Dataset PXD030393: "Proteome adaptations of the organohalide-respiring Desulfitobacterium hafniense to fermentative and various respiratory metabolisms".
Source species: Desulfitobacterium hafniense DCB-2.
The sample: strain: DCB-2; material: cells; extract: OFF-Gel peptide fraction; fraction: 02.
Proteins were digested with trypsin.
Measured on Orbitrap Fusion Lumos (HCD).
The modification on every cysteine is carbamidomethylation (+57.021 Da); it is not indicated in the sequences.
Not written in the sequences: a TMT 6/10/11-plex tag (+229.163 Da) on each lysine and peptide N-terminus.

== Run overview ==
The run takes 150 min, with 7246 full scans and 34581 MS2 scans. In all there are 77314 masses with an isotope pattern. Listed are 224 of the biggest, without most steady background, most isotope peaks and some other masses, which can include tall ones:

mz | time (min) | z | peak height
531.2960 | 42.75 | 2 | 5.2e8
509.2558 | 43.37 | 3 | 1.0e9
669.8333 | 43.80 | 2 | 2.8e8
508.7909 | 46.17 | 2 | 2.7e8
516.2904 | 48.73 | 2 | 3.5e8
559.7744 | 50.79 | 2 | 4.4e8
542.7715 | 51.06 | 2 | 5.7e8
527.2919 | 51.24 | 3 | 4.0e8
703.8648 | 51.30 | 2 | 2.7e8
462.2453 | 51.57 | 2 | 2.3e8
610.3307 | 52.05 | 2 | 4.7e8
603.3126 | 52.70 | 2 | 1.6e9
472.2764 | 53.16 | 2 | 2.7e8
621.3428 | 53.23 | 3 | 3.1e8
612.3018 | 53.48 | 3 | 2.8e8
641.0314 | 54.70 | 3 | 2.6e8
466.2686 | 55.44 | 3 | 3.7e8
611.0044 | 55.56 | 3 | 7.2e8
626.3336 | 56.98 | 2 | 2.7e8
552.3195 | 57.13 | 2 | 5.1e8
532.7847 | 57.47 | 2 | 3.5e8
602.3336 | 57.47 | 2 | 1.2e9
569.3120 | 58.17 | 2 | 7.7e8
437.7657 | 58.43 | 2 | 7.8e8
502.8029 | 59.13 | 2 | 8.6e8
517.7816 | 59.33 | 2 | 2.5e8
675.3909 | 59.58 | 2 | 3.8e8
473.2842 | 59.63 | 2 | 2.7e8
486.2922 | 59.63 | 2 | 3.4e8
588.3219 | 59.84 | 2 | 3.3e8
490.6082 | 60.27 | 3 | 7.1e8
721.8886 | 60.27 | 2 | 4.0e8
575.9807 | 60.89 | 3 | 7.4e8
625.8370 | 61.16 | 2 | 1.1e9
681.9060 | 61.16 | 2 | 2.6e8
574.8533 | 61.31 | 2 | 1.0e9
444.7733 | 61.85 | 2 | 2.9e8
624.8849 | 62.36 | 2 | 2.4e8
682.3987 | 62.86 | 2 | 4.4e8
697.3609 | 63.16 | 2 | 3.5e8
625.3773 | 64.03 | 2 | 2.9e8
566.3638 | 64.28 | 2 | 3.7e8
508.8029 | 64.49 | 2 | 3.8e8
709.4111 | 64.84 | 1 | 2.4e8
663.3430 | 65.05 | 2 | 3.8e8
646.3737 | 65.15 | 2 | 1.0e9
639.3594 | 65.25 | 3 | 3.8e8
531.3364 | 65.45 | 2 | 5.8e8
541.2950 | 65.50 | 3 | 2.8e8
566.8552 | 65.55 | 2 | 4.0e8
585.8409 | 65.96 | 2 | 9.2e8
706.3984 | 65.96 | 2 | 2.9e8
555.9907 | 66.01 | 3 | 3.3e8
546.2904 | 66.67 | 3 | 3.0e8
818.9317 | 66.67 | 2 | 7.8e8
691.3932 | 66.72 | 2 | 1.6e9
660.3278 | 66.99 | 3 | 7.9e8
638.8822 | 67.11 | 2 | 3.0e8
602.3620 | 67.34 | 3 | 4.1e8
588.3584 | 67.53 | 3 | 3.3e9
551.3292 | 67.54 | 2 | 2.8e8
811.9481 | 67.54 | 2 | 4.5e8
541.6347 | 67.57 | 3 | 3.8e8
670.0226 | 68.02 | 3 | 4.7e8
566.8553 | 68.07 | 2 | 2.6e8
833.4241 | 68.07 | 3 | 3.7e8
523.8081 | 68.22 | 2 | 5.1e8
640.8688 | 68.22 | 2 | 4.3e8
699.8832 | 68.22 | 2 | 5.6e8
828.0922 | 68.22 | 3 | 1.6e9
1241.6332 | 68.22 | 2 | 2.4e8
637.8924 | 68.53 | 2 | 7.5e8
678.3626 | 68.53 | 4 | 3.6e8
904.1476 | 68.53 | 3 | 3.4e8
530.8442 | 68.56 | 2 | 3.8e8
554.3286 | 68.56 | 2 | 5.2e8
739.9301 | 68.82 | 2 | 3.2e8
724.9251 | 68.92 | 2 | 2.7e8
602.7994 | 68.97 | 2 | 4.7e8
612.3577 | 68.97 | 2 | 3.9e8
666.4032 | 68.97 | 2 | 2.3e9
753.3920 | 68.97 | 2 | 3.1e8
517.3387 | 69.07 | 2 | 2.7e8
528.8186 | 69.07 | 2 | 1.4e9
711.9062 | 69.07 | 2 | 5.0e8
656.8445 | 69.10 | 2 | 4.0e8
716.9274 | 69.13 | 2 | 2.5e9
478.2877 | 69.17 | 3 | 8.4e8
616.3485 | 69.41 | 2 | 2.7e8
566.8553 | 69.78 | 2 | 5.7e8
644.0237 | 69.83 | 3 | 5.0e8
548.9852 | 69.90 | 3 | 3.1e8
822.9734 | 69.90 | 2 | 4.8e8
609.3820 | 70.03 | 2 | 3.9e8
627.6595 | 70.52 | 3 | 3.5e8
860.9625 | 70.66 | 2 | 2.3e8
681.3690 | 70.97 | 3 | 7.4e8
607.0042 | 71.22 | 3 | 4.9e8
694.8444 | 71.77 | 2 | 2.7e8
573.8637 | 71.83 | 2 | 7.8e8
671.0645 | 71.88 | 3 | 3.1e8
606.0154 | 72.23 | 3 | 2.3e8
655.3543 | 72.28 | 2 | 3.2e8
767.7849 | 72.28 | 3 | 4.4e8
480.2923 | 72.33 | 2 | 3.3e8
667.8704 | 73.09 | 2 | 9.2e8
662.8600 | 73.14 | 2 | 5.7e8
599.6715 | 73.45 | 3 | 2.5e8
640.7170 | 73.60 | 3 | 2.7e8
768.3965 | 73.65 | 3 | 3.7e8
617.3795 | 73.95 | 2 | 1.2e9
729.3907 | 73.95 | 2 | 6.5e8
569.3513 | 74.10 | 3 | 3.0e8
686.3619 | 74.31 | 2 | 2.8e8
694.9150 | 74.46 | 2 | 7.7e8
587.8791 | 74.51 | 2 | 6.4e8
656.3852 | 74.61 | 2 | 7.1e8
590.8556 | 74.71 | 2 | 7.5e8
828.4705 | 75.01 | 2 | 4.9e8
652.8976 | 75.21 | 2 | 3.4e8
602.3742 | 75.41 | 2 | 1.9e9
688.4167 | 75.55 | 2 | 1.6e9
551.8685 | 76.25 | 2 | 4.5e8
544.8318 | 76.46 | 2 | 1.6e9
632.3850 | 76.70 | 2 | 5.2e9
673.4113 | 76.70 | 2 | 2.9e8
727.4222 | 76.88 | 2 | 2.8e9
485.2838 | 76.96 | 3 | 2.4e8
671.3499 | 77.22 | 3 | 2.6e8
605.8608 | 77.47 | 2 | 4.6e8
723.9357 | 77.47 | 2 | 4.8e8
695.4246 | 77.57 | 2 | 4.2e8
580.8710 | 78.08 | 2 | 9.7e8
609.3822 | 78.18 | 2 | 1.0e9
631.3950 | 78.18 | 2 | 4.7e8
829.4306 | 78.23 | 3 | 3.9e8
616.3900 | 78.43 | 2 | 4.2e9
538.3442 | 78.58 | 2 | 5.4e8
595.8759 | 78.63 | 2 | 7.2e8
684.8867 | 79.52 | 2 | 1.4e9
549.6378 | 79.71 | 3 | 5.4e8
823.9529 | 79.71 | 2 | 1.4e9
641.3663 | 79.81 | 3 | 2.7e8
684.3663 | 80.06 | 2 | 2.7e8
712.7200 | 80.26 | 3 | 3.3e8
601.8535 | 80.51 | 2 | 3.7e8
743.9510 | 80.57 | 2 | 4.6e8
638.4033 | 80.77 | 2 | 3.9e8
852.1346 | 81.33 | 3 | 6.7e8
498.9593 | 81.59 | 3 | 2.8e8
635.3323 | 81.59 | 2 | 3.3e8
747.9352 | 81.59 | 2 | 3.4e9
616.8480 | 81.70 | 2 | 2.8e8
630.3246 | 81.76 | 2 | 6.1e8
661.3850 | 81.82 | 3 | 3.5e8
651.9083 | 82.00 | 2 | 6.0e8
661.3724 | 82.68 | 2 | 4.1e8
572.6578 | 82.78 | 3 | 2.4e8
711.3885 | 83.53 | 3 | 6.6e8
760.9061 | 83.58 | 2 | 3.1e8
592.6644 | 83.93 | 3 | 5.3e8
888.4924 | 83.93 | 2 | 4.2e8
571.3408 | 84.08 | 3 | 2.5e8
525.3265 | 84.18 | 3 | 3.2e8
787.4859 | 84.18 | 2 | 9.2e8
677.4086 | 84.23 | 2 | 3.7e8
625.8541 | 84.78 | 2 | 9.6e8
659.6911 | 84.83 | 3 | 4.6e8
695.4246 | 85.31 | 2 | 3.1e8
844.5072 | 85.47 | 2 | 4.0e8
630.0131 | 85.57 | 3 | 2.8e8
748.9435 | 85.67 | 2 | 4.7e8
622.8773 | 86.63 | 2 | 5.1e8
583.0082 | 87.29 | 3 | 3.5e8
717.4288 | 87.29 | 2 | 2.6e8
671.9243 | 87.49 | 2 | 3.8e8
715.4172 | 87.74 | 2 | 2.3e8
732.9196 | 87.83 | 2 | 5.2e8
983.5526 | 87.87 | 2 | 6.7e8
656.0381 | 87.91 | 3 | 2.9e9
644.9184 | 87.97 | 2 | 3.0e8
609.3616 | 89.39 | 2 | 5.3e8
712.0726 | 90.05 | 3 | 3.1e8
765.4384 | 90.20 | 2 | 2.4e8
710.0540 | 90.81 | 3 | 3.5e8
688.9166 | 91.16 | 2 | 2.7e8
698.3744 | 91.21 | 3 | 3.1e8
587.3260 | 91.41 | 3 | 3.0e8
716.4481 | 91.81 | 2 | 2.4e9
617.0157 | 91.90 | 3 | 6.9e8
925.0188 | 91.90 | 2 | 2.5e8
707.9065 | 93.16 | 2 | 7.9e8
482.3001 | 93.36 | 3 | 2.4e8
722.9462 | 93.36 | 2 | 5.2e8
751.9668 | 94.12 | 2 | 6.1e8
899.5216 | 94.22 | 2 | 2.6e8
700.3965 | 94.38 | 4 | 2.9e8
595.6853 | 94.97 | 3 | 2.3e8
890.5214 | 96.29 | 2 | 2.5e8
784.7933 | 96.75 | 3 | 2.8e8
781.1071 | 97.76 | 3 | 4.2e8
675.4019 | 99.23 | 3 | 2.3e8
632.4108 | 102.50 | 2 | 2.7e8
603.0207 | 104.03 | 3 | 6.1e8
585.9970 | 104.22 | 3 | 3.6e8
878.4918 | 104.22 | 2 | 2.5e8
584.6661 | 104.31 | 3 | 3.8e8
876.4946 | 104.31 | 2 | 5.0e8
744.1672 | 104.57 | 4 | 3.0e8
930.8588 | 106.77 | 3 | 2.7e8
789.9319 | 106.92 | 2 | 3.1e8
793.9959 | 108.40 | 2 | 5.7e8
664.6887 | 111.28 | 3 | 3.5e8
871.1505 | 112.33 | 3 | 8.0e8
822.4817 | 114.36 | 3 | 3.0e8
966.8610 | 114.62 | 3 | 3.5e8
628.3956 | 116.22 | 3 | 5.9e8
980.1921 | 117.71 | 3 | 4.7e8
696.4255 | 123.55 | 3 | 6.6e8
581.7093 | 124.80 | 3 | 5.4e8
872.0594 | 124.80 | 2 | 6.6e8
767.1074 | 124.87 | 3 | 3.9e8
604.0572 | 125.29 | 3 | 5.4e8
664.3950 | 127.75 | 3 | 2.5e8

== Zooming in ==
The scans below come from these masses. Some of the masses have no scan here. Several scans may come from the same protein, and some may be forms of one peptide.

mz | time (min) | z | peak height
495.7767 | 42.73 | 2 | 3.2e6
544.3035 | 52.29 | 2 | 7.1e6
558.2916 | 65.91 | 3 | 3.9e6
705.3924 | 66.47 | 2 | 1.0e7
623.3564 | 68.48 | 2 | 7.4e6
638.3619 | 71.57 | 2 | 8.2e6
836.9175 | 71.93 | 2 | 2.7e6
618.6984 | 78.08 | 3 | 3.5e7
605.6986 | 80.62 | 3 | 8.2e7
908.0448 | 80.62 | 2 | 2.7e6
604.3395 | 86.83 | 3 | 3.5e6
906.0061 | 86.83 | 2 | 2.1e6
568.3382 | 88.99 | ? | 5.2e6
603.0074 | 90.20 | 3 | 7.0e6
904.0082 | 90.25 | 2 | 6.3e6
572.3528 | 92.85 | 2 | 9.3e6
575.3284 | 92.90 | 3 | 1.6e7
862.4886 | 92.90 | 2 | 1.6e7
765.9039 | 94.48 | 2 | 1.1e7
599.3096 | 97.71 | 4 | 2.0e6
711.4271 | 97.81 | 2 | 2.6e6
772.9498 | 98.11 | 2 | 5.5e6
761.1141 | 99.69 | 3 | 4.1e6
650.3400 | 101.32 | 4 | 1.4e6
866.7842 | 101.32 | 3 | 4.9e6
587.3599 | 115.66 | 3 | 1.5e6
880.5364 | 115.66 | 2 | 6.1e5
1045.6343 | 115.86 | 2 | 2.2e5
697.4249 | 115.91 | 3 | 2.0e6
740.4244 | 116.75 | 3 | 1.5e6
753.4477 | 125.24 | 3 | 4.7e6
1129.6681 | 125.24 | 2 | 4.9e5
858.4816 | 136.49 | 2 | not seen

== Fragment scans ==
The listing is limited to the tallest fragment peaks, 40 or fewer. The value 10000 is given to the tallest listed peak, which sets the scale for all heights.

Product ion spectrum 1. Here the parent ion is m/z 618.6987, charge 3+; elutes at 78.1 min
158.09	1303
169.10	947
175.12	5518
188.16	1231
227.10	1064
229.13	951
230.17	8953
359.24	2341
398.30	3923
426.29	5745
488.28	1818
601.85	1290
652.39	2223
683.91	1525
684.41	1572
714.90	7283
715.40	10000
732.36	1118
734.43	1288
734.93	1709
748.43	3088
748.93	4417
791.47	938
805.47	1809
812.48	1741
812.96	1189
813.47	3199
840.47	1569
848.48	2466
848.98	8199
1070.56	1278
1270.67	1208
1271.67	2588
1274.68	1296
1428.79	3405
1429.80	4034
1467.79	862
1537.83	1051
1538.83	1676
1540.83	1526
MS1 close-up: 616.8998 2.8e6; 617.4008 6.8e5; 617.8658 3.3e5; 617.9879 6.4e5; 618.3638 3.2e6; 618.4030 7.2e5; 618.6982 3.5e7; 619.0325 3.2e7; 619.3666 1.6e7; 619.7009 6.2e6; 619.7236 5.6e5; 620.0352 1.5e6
Interpreted peaks:
158.09,y1-NH3
175.12,y1
229.13,y2-NH3
230.17,tag ion
359.24,y3
398.30,a2
426.29,b2
488.28,y4
601.85,y8(2+)
652.39,b4
683.91,b8(2+)
684.41,b8(2+)+i
714.90,y10(2+)
715.40,y10(2+)+i
732.36,y6
748.43,b9(2+)
748.93,b9(2+)+i
812.48,internal PEIKD
1428.79,y10
1429.80,y10+i
Call: PVPEIKDEELAR (confidence 99%)

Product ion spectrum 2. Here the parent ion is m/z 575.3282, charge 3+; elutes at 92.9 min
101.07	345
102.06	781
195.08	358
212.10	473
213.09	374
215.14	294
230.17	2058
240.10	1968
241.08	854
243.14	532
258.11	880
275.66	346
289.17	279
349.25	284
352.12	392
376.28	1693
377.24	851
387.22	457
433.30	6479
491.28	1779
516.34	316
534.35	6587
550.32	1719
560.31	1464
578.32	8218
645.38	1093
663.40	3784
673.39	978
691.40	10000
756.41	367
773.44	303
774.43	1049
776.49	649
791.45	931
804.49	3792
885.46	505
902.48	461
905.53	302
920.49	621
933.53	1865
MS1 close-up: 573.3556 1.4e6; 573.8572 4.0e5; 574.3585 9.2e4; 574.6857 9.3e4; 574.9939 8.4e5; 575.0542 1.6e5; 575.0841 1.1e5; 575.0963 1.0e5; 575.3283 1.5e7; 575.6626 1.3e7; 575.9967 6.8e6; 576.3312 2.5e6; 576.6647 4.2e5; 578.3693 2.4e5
Interpreted peaks:
101.07,imm. Q
102.06,imm. E
215.14,internal IE-CO
230.17,tag ion
240.10,internal EQ-H2O
243.14,internal IE
258.11,internal EQ
349.25,a1
376.28,y1
377.24,b1
387.22,y5-H2O(2+)
433.30,y2
491.28,b2
516.34,y3-H2O
534.35,y3
550.32,a3
560.31,b3-H2O
578.32,b3
645.38,y4-H2O
673.39,b4-H2O
691.40,b4
773.44,y5-H2O
774.43,y5-NH3
776.49,a5
791.45,y5
804.49,b5
902.48,y6-H2O
905.53,a6
920.49,y6
933.53,b6
Call: FNSLIEQETGK (confidence 99%)

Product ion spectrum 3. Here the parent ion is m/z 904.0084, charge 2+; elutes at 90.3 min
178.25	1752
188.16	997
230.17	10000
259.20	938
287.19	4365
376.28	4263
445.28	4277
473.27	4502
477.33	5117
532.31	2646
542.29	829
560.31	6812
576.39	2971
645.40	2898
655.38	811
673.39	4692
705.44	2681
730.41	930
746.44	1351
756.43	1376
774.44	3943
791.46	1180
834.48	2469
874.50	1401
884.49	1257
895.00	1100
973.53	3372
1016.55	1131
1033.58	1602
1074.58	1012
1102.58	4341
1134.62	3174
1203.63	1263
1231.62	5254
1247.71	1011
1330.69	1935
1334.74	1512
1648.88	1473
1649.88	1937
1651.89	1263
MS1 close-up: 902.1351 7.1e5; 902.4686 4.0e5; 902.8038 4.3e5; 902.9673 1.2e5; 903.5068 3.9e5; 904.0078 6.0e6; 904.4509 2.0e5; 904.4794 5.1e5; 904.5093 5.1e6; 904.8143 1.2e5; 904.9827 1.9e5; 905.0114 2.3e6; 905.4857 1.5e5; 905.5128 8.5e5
Interpreted peaks:
230.17,tag ion
259.20,a1
287.19,b1
376.28,y1
445.28,a2
473.27,b2
477.33,y2
532.31,a3
542.29,b3-H2O
560.31,b3
576.39,y3
645.40,a4
655.38,b4-H2O
673.39,b4
705.44,y4
746.44,a5
756.43,b5-H2O
774.44,b5
834.48,y5
884.49,b6-H2O
895.00,parent-H2O(2+)
973.53,b7
1016.55,y7-NH3
1033.58,y7
1074.58,a8
1102.58,b8
1134.62,y8
1203.63,a9
1231.62,b9
1247.71,y9
1330.69,b10
1334.74,y10
Call: GWSLTQAEEVTK (confidence 99%)

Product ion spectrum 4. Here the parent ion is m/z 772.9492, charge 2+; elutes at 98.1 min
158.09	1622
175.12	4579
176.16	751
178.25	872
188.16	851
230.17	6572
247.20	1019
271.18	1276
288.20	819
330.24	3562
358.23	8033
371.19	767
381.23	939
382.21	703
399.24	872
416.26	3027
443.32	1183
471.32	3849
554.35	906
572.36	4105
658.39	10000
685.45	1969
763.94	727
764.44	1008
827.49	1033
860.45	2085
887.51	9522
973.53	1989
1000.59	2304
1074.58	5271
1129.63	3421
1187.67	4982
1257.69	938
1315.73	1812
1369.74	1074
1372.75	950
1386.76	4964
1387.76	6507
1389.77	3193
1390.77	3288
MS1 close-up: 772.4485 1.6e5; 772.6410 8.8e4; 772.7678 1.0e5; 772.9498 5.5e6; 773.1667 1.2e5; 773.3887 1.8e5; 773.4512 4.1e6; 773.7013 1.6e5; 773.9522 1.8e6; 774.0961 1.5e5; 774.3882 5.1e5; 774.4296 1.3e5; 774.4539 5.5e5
Interpreted peaks:
158.09,y1-NH3
175.12,y1
230.17,tag ion
271.18,y2-NH3
288.20,y2
330.24,a1
358.23,b1
371.19,internal LEQ
399.24,y3-NH3
416.26,y3
443.32,a2
471.32,b2
554.35,b3-H2O
572.36,b3
658.39,y5
685.45,b4
763.94,parent-H2O(2+)
764.44,parent-NH3(2+)
860.45,y7
887.51,b6
973.53,y8
1000.59,b7
1074.58,y9
1129.63,b8
1187.67,y10
1257.69,b9
Call: QITISDLEQLR (confidence 99%)

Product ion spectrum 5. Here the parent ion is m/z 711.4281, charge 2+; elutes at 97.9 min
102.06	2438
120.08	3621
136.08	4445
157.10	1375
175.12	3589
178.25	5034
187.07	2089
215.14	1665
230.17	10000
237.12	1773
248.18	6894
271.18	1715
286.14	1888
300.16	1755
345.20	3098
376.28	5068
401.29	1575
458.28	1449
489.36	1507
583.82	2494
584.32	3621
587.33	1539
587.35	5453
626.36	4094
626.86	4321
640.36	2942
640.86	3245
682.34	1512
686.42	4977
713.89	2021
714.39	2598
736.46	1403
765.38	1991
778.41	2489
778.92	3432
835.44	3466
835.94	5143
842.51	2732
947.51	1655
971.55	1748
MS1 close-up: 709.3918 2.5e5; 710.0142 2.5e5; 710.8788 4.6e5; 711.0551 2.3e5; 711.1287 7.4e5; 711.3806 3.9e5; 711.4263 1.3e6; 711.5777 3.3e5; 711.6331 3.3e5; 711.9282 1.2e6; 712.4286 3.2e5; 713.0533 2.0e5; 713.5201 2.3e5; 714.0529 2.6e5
Interpreted peaks:
102.06,imm. E
120.08,imm. F
230.17,tag ion
376.28,y1
458.28,b2
587.33,b3
736.46,y4
947.51,b6
Call: IDEVFNVK (confidence 90%)

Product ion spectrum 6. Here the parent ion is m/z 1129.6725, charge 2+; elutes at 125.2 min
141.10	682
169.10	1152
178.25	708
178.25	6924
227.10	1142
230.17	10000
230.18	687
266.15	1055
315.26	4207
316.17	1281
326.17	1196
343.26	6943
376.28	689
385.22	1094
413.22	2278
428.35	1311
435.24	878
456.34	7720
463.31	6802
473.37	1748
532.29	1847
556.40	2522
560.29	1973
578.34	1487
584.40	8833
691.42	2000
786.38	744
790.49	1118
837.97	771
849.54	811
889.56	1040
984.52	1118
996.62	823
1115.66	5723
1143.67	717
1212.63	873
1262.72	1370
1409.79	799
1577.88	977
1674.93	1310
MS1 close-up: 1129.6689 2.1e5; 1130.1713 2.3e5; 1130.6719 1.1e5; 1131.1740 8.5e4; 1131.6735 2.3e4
Interpreted peaks:
141.10,internal PA-CO
169.10,internal PA
227.10,internal PE
230.17,tag ion
266.15,internal PPA
315.26,a1
316.17,internal PAF
326.17,internal PEV
343.26,b1
376.28,y1
413.22,internal PPAF
428.35,a2
456.34,b2
463.31,y2
556.40,a3
560.29,internal PPAFF
578.34,y3
584.40,b3
691.42,y4
790.49,y5
837.97,y13(2+)
849.54,b6
889.56,y6
996.62,b7
1115.66,y8
1143.67,b8
1262.72,y9
1409.79,y10
1577.88,y12
1674.93,y13
Call: ILQPPAFFPEVVLDSK (confidence 99%)

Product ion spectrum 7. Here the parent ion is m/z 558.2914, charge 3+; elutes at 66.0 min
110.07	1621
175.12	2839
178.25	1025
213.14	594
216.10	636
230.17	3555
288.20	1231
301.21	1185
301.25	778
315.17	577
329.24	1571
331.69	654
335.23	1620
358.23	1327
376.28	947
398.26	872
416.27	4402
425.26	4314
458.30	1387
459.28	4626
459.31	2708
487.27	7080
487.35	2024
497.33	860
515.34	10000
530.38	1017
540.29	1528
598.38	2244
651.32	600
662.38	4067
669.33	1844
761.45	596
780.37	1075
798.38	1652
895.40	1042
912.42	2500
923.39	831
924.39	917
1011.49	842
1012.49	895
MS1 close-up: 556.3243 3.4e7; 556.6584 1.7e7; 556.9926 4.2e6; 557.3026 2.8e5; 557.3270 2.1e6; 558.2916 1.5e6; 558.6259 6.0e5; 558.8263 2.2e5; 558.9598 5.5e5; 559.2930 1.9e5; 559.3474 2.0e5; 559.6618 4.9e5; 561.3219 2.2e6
Interpreted peaks:
110.07,imm. H
175.12,y1
213.14,y3(2+)
230.17,tag ion
288.20,y2
301.25,a1
329.24,b1
398.26,b2-H2O
416.27,b2
425.26,y3
487.35,a3
497.33,b3-H2O
515.34,b3
540.29,y4
598.38,b4-CH4SO
651.32,y5-H2O
662.38,b4
669.33,y5
761.45,b5
780.37,y6-H2O
798.38,y6
895.40,y7-NH3
912.42,y7
1011.49,y8
1012.49,y8+i
Call: VSVM[Oxidation]VNEEDHLR (confidence 99%)

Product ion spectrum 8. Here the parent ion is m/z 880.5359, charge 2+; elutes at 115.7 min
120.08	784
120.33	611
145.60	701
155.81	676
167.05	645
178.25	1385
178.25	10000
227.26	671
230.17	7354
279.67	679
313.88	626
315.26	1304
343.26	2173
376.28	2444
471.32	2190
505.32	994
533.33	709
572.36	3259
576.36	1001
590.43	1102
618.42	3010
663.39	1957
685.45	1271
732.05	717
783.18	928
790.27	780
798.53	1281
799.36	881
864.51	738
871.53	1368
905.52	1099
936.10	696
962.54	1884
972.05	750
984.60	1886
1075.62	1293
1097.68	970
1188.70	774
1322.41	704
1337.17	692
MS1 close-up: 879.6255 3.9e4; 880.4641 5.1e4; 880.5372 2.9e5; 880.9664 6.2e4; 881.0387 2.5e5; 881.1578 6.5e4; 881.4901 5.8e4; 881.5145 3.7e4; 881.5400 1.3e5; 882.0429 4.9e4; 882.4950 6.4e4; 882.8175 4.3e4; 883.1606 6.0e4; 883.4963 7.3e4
Interpreted peaks:
230.17,tag ion
315.26,a1
343.26,b1
376.28,y1
471.32,b2
505.32,y2
572.36,b3
576.36,y3
663.39,y4
685.45,b4
798.53,b5
871.53,parent-H2O(2+)
905.52,y6
962.54,y7
984.60,b7
1075.62,y8
1097.68,b8
Call: LQTLLGEISAEK (confidence 99%)

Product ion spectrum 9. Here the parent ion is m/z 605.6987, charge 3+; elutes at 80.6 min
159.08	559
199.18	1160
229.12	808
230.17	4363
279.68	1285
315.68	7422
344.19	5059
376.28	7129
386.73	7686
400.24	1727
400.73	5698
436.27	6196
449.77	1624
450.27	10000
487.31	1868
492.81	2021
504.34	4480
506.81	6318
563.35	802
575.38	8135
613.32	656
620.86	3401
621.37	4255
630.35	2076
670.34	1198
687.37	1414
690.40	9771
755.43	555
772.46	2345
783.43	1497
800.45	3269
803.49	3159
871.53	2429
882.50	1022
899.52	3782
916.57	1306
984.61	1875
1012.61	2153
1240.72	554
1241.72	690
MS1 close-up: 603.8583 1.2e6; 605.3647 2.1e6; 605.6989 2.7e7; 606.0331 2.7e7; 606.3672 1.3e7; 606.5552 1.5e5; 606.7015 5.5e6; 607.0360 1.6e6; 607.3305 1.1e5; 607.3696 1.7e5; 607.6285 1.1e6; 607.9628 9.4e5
Interpreted peaks:
229.12,internal ID
230.17,tag ion
315.68,b3(2+)
344.19,b4(2+)
376.28,y1
400.73,b5(2+)
450.27,b6(2+)
487.31,y2-NH3
504.34,y2
506.81,b7(2+)
563.35,b8(2+)
575.38,y3
613.32,b3-NH3
620.86,b9(2+)
621.37,b9(2+)+i
630.35,b3
670.34,b4-NH3
687.37,b4
690.40,y4
772.46,a5
783.43,b5-NH3
800.45,b5
803.49,y5
871.53,a6
882.50,b6-NH3
899.52,b6
916.57,y6
984.61,a7
1012.61,b7
1240.72,b9
1241.72,b9+i
Call: REDGIVLIDAQK (confidence 99%)

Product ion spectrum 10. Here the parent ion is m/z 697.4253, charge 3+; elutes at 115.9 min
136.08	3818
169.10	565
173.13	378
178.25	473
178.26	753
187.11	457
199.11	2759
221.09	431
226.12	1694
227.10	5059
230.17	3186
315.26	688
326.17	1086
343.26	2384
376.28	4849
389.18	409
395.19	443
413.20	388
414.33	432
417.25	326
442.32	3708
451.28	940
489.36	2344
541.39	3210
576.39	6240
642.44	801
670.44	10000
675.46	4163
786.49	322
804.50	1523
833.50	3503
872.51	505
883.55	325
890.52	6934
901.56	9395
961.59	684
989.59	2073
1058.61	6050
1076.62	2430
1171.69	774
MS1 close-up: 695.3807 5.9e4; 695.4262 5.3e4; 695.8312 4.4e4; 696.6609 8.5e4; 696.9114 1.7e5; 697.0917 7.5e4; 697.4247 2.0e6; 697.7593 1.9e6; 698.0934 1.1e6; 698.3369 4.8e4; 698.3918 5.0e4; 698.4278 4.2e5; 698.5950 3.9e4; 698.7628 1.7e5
Interpreted peaks:
136.08,imm. Y
169.10,internal VS-H2O
187.11,internal VS
199.11,internal PE-CO
221.09,internal YG
227.10,internal PE
230.17,tag ion
315.26,a1
326.17,internal PEV
343.26,b1
376.28,y1
413.20,internal PEVS
414.33,a2
442.32,b2
451.28,y6(2+)
489.36,y2
541.39,b3
576.39,y3
642.44,a4
670.44,b4
675.46,y4
786.49,y5-H2O
804.50,y5
833.50,b5
872.51,b6-H2O
883.55,y6-H2O
890.52,b6
901.56,y6
961.59,a7
989.59,b7
1058.61,b8-H2O
1076.62,b8
1171.69,b9-H2O
Call: LVVEYGVSIPEVSLK (confidence 99%)

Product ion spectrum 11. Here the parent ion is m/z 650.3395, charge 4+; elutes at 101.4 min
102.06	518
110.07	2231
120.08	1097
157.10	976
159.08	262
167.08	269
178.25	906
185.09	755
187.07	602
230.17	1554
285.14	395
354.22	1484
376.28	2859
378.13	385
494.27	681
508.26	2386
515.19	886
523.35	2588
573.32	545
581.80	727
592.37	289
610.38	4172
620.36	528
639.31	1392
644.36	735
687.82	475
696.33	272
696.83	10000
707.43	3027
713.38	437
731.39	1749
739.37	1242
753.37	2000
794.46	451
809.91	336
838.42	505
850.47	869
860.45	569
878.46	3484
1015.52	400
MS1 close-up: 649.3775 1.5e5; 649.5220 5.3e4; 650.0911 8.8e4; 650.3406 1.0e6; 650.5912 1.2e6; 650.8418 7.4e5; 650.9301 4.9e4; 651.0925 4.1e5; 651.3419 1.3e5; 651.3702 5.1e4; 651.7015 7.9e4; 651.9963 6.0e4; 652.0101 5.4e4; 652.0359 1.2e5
Interpreted peaks:
102.06,imm. E
110.07,imm. H
120.08,imm. F
157.10,internal SP-CO
159.08,internal GT
167.08,internal SP-H2O
185.09,internal SP
187.07,internal GE
230.17,tag ion
285.14,internal FH
354.22,y4(2+)
376.28,y1
378.13,internal FDD
508.26,b8(2+)
515.19,internal HFDD
523.35,y2
573.32,b4
581.80,b9(2+)
592.37,y3-H2O
610.38,y3
639.31,b10(2+)
644.36,b5
687.82,b11-H2O(2+)
696.83,b11(2+)
707.43,y4
713.38,b6-H2O
731.39,b6
753.37,b12(2+)
794.46,y5
809.91,b13(2+)
838.42,b14(2+)
850.47,a7
860.45,b7-H2O
878.46,b7
1015.52,b8
Call: AGTNASFHFDDLIGESPSFK (confidence 99%)

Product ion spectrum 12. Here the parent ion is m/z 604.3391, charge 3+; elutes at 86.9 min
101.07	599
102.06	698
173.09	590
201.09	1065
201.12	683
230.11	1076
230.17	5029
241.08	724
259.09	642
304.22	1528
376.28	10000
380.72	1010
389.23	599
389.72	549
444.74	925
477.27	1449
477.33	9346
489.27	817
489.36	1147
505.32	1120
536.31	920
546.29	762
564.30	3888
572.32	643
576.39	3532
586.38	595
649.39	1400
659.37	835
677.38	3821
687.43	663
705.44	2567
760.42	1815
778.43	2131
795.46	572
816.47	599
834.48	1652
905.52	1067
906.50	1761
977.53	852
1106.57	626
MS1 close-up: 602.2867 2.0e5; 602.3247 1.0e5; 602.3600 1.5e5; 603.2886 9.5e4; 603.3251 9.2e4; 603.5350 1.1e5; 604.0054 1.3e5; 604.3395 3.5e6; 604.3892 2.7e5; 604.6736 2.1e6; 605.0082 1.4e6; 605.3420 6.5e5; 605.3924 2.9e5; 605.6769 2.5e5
Against scan 3, this peptide measures about 3.99 Da heavier. Recurring here: scan 3's y1, y2, y3, y4 and y5. Shifted by that mass: scan 3's b2 to 477.27, b3 to 564.30, b4 to 677.38, b5 to 778.43, b7 to 977.53.
Interpreted peaks:
101.07,imm. Q
102.06,imm. E
173.09,internal AE-CO
201.09,internal AE
201.12,internal SL
230.11,internal TQ
230.17,tag ion
241.08,internal EE-H2O
259.09,internal EE
376.28,y1
444.74,y6-NH3(2+)
477.27,b2
477.33,y2
536.31,a3
546.29,b3-H2O
564.30,b3
576.39,y3
649.39,a4
659.37,b4-H2O
677.38,b4
687.43,y4-H2O
705.44,y4
760.42,b5-H2O
778.43,b5
816.47,y5-H2O
834.48,y5
905.52,y6
906.50,b6
977.53,b7
1106.57,b8
Call: GW[Trp->Kynurenin]SLTQAEEVTK (confidence 90%)

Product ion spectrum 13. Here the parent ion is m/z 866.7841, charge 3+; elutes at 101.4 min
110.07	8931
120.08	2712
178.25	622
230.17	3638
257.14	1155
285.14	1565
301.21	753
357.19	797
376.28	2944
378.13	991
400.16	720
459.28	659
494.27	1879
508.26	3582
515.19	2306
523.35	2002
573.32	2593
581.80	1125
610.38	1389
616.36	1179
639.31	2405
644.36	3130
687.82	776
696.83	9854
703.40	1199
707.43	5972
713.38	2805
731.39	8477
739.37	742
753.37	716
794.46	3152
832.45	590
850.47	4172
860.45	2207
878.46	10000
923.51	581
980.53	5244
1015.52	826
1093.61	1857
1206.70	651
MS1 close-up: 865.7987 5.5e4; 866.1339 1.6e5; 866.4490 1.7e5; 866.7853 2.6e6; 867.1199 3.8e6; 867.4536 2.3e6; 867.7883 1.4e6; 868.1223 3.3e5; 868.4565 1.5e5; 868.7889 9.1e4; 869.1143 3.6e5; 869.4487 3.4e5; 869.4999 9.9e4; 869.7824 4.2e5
The same neutral mass as scan 11, at another charge and at about the same time. Recurring here: that scan's b10(2+), b11(2+), b12(2+), y1, y2, y3, y4 and y5.
Interpreted peaks:
110.07,imm. H
120.08,imm. F
230.17,tag ion
257.14,internal FH-CO
285.14,internal FH
301.21,b1
376.28,y1
378.13,internal FDD
400.16,internal HFD
459.28,b3
508.26,b8(2+)
515.19,internal HFDD
523.35,y2
573.32,b4
581.80,b9(2+)
610.38,y3
616.36,a5
639.31,b10(2+)
644.36,b5
687.82,b11-H2O(2+)
696.83,b11(2+)
703.40,a6
707.43,y4
713.38,b6-H2O
731.39,b6
753.37,b12(2+)
794.46,y5
850.47,a7
860.45,b7-H2O
878.46,b7
923.51,y6
980.53,y7
1015.52,b8
1093.61,y8
1206.70,y9
Call: AGTNASFHFDDLIGESPSFK (confidence 99%)

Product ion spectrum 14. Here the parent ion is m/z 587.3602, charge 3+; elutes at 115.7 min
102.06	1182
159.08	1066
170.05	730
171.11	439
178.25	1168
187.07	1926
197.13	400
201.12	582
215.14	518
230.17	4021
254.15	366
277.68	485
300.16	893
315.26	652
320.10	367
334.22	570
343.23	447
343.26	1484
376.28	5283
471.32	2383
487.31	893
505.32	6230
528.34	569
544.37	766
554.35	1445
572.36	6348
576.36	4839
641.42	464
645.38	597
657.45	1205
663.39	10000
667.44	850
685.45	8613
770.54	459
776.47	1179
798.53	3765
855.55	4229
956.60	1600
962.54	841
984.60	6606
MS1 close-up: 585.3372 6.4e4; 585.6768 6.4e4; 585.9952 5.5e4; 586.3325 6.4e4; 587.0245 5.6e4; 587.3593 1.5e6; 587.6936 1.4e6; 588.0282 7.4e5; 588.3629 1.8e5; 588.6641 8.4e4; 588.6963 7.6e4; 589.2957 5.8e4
Same neutral mass as scan 8, in a different charge state and at about the same time. The peaks in common include scan 8's b4, b5, b7, y1, y2, y3, y4 and y7.
Interpreted peaks:
102.06,imm. E
159.08,internal SA
171.11,internal LG
187.07,internal GE
197.13,internal TL-H2O
201.12,internal IS
215.14,internal TL
230.17,tag ion
300.16,internal LGE
315.26,a1
343.26,b1
376.28,y1
471.32,b2
487.31,y2-H2O
505.32,y2
544.37,a3
554.35,b3-H2O
572.36,b3
576.36,y3
645.38,y10(2+)
657.45,a4
663.39,y4
667.44,b4-H2O
685.45,b4
770.54,a5
776.47,y5
798.53,b5
855.55,b6
956.60,a7
962.54,y7
984.60,b7
Call: LQTLLGEISAEK (confidence 99%)

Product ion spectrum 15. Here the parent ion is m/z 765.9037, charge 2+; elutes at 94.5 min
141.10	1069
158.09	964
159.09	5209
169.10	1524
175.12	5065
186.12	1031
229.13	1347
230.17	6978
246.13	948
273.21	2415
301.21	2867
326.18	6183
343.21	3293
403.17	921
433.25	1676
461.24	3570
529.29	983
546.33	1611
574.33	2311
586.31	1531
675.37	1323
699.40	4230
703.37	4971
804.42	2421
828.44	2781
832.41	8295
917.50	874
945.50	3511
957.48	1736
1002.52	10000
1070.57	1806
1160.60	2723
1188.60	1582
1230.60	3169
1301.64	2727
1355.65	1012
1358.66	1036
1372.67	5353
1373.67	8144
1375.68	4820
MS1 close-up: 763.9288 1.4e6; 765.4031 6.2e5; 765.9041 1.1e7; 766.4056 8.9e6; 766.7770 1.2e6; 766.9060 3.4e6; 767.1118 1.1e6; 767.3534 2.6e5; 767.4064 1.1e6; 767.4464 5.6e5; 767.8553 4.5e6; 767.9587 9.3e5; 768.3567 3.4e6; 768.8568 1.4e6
Interpreted peaks:
141.10,internal PA-CO
158.09,y1-NH3
159.09,imm. W
169.10,internal PA
175.12,y1
229.13,y2-NH3
230.17,tag ion
273.21,a1
301.21,b1
326.18,y3-NH3
343.21,y3
403.17,internal CLE
433.25,a2
461.24,b2
529.29,y4
546.33,a3
574.33,b3
586.31,y5
675.37,a4
699.40,y6
703.37,b4
804.42,a5
828.44,y7
832.41,b5
917.50,a6
945.50,b6
957.48,y8
1002.52,b7
1070.57,y9
1160.60,a8
1188.60,b8
1230.60,y10
Call: ACLEELGWPAR (confidence 99%)

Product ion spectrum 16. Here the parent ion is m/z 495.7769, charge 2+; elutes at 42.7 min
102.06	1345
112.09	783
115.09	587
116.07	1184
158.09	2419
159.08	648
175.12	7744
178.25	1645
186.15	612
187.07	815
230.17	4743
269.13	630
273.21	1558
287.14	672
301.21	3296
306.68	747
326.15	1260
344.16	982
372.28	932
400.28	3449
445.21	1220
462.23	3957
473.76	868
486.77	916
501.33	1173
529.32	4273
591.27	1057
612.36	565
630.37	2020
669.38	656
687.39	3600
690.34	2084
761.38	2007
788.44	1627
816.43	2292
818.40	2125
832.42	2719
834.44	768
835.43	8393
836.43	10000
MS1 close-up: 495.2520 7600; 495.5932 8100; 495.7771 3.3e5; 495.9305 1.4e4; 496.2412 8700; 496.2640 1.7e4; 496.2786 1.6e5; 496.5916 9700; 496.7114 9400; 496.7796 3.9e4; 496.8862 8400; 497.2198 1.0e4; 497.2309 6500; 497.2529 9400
Interpreted peaks:
102.06,imm. E
112.09,imm. R-NH3
158.09,y1-NH3
159.08,internal TG
175.12,y1
187.07,internal GE
230.17,tag ion
273.21,a1
287.14,y2-NH3
301.21,b1
344.16,y3-NH3
372.28,a2
400.28,b2
445.21,y4-NH3
462.23,y4
486.77,parent-H2O(2+)
501.33,a3
529.32,b3
591.27,y5
612.36,b4-H2O
630.37,b4
669.38,b5-H2O
687.39,b5
690.34,y6
788.44,a6
816.43,b6
Call: AVETGER (confidence 99%)

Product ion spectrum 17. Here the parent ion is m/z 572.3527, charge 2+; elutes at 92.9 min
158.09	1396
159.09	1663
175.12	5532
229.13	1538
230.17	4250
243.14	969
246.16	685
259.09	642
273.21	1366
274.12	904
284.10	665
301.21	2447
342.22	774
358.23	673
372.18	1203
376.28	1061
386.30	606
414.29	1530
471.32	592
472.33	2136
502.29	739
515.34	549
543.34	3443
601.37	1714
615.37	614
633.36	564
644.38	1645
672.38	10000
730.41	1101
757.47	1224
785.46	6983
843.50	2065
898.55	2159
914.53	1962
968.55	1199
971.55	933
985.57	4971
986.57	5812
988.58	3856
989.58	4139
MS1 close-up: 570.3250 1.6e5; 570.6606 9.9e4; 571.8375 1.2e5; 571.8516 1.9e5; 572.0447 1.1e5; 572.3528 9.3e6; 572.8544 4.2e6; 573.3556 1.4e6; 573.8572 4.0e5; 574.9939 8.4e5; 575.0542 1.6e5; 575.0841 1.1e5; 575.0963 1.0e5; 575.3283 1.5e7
Interpreted peaks:
158.09,y1-NH3
175.12,y1
229.13,y2-NH3
230.17,tag ion
243.14,internal IE
246.16,y2
259.09,internal EE
273.21,a1
301.21,b1
342.22,y3-NH3
372.18,internal IEE
386.30,a2
414.29,b2
472.33,y4
515.34,a3
543.34,b3
601.37,y5
644.38,a4
672.38,b4
730.41,y6
757.47,a5
785.46,b5
843.50,y7
898.55,b6
Call: AIEELLAR (confidence 99%)

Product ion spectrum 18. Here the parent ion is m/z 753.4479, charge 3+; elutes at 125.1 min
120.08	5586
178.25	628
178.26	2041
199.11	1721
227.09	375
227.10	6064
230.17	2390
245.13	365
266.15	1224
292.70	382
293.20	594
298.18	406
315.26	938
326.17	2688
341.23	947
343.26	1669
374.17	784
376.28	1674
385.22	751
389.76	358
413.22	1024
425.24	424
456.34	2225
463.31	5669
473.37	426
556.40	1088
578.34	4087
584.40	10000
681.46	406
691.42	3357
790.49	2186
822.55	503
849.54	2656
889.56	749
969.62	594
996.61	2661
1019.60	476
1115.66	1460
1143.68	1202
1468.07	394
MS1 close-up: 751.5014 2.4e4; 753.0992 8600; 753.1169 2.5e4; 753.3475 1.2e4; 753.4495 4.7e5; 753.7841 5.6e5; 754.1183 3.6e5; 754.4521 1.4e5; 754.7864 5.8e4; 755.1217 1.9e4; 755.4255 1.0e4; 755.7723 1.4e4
The same neutral mass as scan 6, at another charge and at about the same time. Recurring here: scan 6's b8, y1, y2, y3, y4, y5, y6 and y8.
Interpreted peaks:
120.08,imm. F
199.11,internal PE-CO
227.10,internal PE
230.17,tag ion
245.13,internal FP
266.15,internal PPA
315.26,a1
326.17,internal PEV
343.26,b1
374.17,internal FPE
376.28,y1
413.22,internal PPAF
425.24,internal PEVV
456.34,b2
463.31,y2
556.40,a3
578.34,y3
584.40,b3
681.46,b4
691.42,y4
790.49,y5
849.54,b6
889.56,y6
996.61,b7
1115.66,y8
1143.68,b8
Call: ILQPPAFFPEVVLDSK (confidence 99%)

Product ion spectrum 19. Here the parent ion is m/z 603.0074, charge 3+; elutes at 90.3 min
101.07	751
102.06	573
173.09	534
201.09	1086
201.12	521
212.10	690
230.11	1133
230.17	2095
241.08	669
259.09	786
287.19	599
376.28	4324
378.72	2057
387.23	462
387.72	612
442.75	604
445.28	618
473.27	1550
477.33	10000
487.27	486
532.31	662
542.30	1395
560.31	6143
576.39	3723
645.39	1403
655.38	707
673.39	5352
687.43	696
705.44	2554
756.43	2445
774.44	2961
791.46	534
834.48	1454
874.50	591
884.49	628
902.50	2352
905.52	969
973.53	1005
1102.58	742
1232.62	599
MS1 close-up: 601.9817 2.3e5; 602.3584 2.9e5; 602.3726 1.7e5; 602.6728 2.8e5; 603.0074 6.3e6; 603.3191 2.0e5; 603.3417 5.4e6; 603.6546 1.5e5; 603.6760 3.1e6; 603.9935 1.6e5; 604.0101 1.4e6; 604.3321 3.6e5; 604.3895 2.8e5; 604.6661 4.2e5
Same neutral mass as scan 3, in a different charge state and at about the same time. Recurring here: that scan's b5, b7, b8, y1, y2, y3, y4 and y5.
Interpreted peaks:
101.07,imm. Q
102.06,imm. E
173.09,internal AE-CO
201.09,internal AE
201.12,internal SL
212.10,internal TQ-H2O
230.11,internal TQ
230.17,tag ion
241.08,internal EE-H2O
259.09,internal EE
287.19,b1
376.28,y1
445.28,a2
473.27,b2
477.33,y2
532.31,a3
542.30,b3-H2O
560.31,b3
576.39,y3
645.39,a4
655.38,b4-H2O
673.39,b4
687.43,y4-H2O
705.44,y4
756.43,b5-H2O
774.44,b5
834.48,y5
874.50,a6
884.49,b6-H2O
902.50,b6
905.52,y6
973.53,b7
1102.58,b8
Call: GWSLTQAEEVTK (confidence 99%)

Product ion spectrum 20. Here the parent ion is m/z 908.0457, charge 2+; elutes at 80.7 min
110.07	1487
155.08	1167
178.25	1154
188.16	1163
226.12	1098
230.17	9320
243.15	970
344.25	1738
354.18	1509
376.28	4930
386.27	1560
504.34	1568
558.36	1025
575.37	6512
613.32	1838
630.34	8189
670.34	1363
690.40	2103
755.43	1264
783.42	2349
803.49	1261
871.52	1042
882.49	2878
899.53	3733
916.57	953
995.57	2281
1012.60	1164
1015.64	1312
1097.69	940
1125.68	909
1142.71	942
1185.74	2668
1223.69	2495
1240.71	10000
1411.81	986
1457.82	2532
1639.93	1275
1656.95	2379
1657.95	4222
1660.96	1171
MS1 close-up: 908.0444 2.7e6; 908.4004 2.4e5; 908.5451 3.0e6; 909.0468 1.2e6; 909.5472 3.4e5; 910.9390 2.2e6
Same neutral mass as scan 9, at another charge and at about the same time. Recurring here: that scan's b7, b9, y1, y2, y3, y4, y5 and y6.
Interpreted peaks:
230.17,tag ion
376.28,y1
386.27,b1
504.34,y2
575.37,y3
613.32,b3-NH3
630.34,b3
670.34,b4-NH3
690.40,y4
783.42,b5-NH3
803.49,y5
882.49,b6-NH3
916.57,y6
995.57,b7-NH3
1012.60,b7
1015.64,y7
1097.69,a8
1125.68,b8
1185.74,y9
1223.69,b9-NH3
1240.71,b9
1411.81,y11-H2O
Call: REDGIVLIDAQK (confidence 99%)

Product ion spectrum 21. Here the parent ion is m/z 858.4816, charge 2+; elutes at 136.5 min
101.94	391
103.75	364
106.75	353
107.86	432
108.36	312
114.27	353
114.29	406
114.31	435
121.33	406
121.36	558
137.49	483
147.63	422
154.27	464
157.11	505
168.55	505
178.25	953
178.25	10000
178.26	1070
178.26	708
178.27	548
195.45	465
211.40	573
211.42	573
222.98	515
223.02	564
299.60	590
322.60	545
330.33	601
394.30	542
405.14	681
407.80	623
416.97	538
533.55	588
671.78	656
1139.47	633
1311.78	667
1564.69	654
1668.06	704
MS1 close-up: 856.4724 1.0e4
Interpreted peaks: nothing assigned
Call: none found

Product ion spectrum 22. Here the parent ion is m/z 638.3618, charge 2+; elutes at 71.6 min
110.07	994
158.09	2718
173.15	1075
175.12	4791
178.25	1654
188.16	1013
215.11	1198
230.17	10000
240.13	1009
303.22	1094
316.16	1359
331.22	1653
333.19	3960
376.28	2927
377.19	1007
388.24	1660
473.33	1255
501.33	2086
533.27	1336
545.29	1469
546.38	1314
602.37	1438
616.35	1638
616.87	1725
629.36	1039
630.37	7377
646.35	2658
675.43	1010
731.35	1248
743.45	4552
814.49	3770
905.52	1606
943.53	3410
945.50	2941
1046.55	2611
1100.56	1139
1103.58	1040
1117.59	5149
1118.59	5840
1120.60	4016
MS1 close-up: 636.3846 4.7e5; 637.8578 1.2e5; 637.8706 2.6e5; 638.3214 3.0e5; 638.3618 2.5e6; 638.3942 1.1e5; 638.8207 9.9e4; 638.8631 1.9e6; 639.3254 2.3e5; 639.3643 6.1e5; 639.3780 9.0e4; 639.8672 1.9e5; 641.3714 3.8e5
Interpreted peaks:
158.09,y1-NH3
175.12,y1
215.11,y2-NH3
230.17,tag ion
303.22,a1
316.16,y3-NH3
331.22,b1
333.19,y3
388.24,b2
473.33,a3
501.33,b3
533.27,y5
602.37,a4
629.36,parent-H2O(2+)
630.37,b4
646.35,y6
743.45,b5
814.49,b6
943.53,b7
945.50,y9
Call: TGLELAETGR (confidence 99%)

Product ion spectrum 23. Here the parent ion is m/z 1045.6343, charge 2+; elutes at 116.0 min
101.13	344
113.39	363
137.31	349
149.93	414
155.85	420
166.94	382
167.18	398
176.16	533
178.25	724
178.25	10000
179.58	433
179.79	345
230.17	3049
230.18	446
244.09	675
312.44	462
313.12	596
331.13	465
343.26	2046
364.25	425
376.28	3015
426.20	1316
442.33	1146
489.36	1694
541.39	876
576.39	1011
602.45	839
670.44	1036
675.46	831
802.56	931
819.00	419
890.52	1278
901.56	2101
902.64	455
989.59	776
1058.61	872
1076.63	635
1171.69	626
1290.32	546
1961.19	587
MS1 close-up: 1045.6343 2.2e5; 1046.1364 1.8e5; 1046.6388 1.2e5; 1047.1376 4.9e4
Same neutral mass as scan 10, at another charge and at about the same time. Recurring here: scan 10's b6, b7, b8, y1, y2, y3, y4 and y6.
Interpreted peaks:
230.17,tag ion
343.26,b1
376.28,y1
442.33,b2
489.36,y2
541.39,b3
576.39,y3
670.44,b4
675.46,y4
890.52,b6
901.56,y6
989.59,b7
1058.61,b8-H2O
1076.63,b8
1171.69,b9-H2O
Call: LVVEYGVSIPEVSLK (confidence 99%)

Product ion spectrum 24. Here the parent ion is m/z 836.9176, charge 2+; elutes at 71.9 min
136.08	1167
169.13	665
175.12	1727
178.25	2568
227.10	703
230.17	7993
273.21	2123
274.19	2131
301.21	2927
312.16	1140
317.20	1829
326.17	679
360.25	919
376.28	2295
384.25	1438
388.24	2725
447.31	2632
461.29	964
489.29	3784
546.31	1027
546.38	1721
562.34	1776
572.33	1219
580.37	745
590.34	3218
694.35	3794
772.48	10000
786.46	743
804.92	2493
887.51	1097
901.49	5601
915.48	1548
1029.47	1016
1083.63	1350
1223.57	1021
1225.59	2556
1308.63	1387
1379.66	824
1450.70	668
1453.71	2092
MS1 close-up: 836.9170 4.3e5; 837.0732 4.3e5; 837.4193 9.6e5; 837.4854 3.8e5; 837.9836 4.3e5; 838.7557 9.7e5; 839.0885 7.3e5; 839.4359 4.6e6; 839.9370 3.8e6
Interpreted peaks:
136.08,imm. Y
175.12,y1
230.17,tag ion
273.21,a1
274.19,y2
301.21,b1
384.25,b2-CH4SO
580.37,b4-CH4SO
694.35,y6
804.92,parent-CH4SO(2+)
915.48,b7-CH4SO
1029.47,y9
1225.59,y11
1308.63,y12-CH4SO
Call: AM[Oxidation]PVGYDYAGEVR (confidence 99%)

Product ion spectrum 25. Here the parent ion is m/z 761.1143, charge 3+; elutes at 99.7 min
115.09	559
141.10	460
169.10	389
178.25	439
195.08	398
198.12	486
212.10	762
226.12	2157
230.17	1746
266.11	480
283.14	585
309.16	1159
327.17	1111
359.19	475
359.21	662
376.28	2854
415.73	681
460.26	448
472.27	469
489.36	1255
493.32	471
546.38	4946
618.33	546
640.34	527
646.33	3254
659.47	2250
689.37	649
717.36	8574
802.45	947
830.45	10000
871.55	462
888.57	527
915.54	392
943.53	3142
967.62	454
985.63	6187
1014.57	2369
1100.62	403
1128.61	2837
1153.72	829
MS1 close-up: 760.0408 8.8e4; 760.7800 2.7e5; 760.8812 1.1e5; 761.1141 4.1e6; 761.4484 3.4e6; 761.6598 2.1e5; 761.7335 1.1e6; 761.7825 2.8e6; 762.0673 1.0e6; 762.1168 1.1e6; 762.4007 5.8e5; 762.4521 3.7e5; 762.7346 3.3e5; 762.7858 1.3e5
Interpreted peaks:
141.10,internal PA-CO
169.10,internal PA
198.12,internal PQ-CO
212.10,internal NP
226.12,internal PQ
230.17,tag ion
283.14,internal ANP
309.16,internal PQT-H2O
327.17,internal PQT
359.21,b1
376.28,y1
460.26,b2
489.36,y2
493.32,y7(2+)
546.38,y3
618.33,a4
646.33,b4
659.47,y4
689.37,a5
717.36,b5
802.45,a6
830.45,b6
871.55,y6-NH3
888.57,y6
915.54,a7
943.53,b7
967.62,y7-H2O
985.63,y7
1014.57,b8
1100.62,a9
1128.61,b9
1153.72,y9
Call: ETGEALLANPAPQTLGLK (confidence 99%)

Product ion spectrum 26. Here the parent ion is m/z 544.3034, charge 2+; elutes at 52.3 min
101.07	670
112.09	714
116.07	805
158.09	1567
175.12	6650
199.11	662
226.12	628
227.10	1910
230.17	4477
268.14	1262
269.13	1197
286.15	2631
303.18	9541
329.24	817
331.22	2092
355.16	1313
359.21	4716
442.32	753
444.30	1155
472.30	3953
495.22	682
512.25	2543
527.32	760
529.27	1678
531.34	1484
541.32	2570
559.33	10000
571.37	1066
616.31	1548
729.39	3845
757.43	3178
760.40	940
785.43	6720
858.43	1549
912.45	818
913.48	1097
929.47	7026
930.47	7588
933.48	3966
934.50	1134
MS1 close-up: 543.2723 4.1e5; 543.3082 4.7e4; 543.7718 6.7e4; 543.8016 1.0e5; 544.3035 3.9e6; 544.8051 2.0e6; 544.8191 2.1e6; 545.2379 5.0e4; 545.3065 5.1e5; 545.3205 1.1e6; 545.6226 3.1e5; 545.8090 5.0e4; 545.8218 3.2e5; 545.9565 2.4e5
Interpreted peaks:
101.07,imm. Q
112.09,imm. R-NH3
158.09,y1-NH3
175.12,y1
199.11,internal PE-CO
227.10,internal PE
230.17,tag ion
286.15,y2-NH3
303.18,y2
331.22,a1
355.16,internal PEQ
359.21,b1
444.30,a2
472.30,b2
512.25,y4-NH3
529.27,y4
531.34,a3
541.32,b3-H2O
559.33,b3
616.31,y5
729.39,y6
757.43,a5
785.43,b5
913.48,b6
Call: ELSPEQR (confidence 98%)

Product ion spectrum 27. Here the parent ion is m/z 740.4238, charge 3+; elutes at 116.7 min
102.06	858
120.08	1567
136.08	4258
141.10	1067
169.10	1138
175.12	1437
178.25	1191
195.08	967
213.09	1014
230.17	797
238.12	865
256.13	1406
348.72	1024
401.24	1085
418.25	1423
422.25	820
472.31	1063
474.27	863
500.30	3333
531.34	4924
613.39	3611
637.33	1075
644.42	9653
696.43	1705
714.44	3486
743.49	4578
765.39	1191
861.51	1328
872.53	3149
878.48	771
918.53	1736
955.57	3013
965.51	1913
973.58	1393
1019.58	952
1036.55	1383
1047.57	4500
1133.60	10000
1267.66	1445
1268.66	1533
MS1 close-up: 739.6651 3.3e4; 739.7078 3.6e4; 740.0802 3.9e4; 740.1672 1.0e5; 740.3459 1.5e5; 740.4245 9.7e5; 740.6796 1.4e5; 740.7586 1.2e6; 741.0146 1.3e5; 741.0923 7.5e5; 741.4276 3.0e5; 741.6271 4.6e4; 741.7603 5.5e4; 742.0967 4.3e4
Interpreted peaks:
102.06,imm. E
136.08,imm. Y
141.10,internal PA-CO
169.10,internal PA
175.12,y1
230.17,tag ion
238.12,internal PAS-H2O
256.13,internal PAS
418.25,b2
474.27,y4
531.34,b3
637.33,y5
644.42,b4
743.49,b5
765.39,y6
872.53,b6
878.48,y7
955.57,b7-H2O
965.51,y8
973.58,b7
1036.55,y9
1133.60,y10
Call: STLLVETLPASLQYGLER (confidence 99%)

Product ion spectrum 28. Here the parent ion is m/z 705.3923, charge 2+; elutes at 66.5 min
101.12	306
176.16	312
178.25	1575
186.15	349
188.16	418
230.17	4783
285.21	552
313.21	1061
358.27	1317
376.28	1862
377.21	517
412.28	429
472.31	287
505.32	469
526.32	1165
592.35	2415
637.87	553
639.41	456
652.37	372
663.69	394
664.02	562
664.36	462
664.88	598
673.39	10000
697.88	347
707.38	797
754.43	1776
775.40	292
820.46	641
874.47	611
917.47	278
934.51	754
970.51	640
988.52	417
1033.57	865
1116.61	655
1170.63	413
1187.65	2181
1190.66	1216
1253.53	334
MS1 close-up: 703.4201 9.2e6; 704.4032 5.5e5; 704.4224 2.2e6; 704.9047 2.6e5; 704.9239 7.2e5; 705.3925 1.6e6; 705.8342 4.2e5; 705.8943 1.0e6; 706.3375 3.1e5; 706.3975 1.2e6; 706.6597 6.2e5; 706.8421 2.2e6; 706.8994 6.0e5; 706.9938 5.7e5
Interpreted peaks:
230.17,tag ion
358.27,y1-H2O
376.28,y1
377.21,b1
412.28,b2-CH4SO
505.32,y2
526.32,b3-CH4SO
592.35,y3
639.41,b4-CH4SO
673.39,parent-CH4SO(2+)
707.38,y4
754.43,b5-CH4SO
820.46,y5
917.47,y6-NH3
934.51,y6
970.51,b7-CH4SO
1033.57,y7
Call: M[Oxidation]VNIDSEK (confidence 99%)

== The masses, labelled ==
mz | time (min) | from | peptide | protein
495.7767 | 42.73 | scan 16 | AVETGER | Arylsulfotransferase (B8FRJ0)
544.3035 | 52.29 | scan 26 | ELSPEQR | mcsB
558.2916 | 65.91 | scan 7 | VSVM[Oxidation]VNEEDHLR | mcsB
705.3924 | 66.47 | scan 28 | M[Oxidation]VNIDSEK | Nitroreductase (B8FQJ6)
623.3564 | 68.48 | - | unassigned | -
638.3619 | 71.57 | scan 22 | TGLELAETGR | Stage 0 sporulation protein A homolog (B8FSQ3)
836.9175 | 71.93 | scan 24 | AM[Oxidation]PVGYDYAGEVR | Arylsulfotransferase (B8FRJ0)
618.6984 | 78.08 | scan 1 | PVPEIKDEELAR | Alkaline-shock protein (B8FQ63)
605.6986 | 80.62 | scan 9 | REDGIVLIDAQK | 4Fe-4S ferredoxin iron-sulfur binding domain protein (B8FP37)
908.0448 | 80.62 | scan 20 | REDGIVLIDAQK | 4Fe-4S ferredoxin iron-sulfur binding domain protein (B8FP37)
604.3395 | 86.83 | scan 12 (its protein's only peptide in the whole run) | GW[Trp->Kynurenin]SLTQAEEVTK | Transcriptional regulator, XRE family (B8G090) (rests on one peptide)
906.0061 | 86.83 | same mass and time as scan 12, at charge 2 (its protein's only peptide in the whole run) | GW[Trp->Kynurenin]SLTQAEEVTK | Transcriptional regulator, XRE family (B8G090) (rests on one peptide)
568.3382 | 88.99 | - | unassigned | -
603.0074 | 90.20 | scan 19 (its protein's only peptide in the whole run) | GWSLTQAEEVTK | Transcriptional regulator, XRE family (B8G090) (rests on one peptide)
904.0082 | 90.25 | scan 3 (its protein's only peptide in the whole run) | GWSLTQAEEVTK | Transcriptional regulator, XRE family (B8G090) (rests on one peptide)
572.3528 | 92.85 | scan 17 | AIEELLAR | Stage 0 sporulation protein A homolog (B8FSQ3)
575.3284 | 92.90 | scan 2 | FNSLIEQETGK | 4Fe-4S ferredoxin iron-sulfur binding domain protein (B8FP37)
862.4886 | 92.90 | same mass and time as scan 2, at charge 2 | FNSLIEQETGK | 4Fe-4S ferredoxin iron-sulfur binding domain protein (B8FP37)
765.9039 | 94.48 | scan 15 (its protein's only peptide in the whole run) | ACLEELGWPAR | LUD domain-containing protein (B8G1M7) (rests on one peptide)
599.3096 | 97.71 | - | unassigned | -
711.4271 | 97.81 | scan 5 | IDEVFNVK | Stage 0 sporulation protein A homolog (B8FSQ3)
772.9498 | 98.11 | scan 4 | QITISDLEQLR | Transcriptional regulator, Crp/Fnr family (B8FWH5)
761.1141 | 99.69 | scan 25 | ETGEALLANPAPQTLGLK | Nitroreductase (B8FQJ6)
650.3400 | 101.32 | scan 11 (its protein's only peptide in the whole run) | AGTNASFHFDDLIGESPSFK | Sigma54 specific transcriptional regulator, Fis family (B8FQQ1) (rests on one peptide)
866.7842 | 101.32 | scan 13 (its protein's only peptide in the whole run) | AGTNASFHFDDLIGESPSFK | Sigma54 specific transcriptional regulator, Fis family (B8FQQ1) (rests on one peptide)
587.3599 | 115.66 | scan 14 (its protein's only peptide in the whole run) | LQTLLGEISAEK | DNA-3-methyladenine glycosylase II (B8G1L0) (rests on one peptide)
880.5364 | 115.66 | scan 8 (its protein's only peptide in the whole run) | LQTLLGEISAEK | DNA-3-methyladenine glycosylase II (B8G1L0) (rests on one peptide)
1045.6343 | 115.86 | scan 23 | LVVEYGVSIPEVSLK | Alkaline-shock protein (B8FQ63)
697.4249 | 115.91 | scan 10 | LVVEYGVSIPEVSLK | Alkaline-shock protein (B8FQ63)
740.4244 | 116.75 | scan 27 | STLLVETLPASLQYGLER | mcsB
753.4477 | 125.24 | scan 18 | ILQPPAFFPEVVLDSK | Transcriptional regulator, Crp/Fnr family (B8FWH5)
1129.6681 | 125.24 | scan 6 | ILQPPAFFPEVVLDSK | Transcriptional regulator, Crp/Fnr family (B8FWH5)
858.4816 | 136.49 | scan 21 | unassigned | -

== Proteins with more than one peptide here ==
- Scans 1, 10 and 23: 2 peptides of Alkaline-shock protein (Dhaf_3506, B8FQ63). These scans cover residues 74-88 and 119-130 of its 132 residues.
- Scans 2, 9 and 20: 2 peptides of 4Fe-4S ferredoxin iron-sulfur binding domain protein (Dhaf_1510, B8FP37). These scans cover residues 35-45 and 78-89 of its 182 residues.
- Scans 4, 6 and 18: 2 peptides of Transcriptional regulator, Crp/Fnr family (Dhaf_2762, B8FWH5). These scans cover residues 76-91 and 214-224 of its 234 residues.
- Scans 5, 17 and 22: 3 peptides of Stage 0 sporulation protein A homolog (Dhaf_2231, B8FSQ3). These scans cover residues 37-46, 105-112 and 203-210 of its 226 residues.
- Scans 7, 26 and 27: 3 peptides of Protein-arginine kinase (mcsB, B8G1T2). These scans cover residues 112-123 and 310-334 of its 350 residues.
- Scans 16 and 24: 2 peptides of Arylsulfotransferase (Dhaf_3734, B8FRJ0). These scans cover residues 150-162 and 523-529 of its 628 residues.
- Scans 25 and 28: 2 peptides of Nitroreductase (Dhaf_1845, B8FQJ6). These scans cover residues 6-13 and 147-164 of its 278 residues.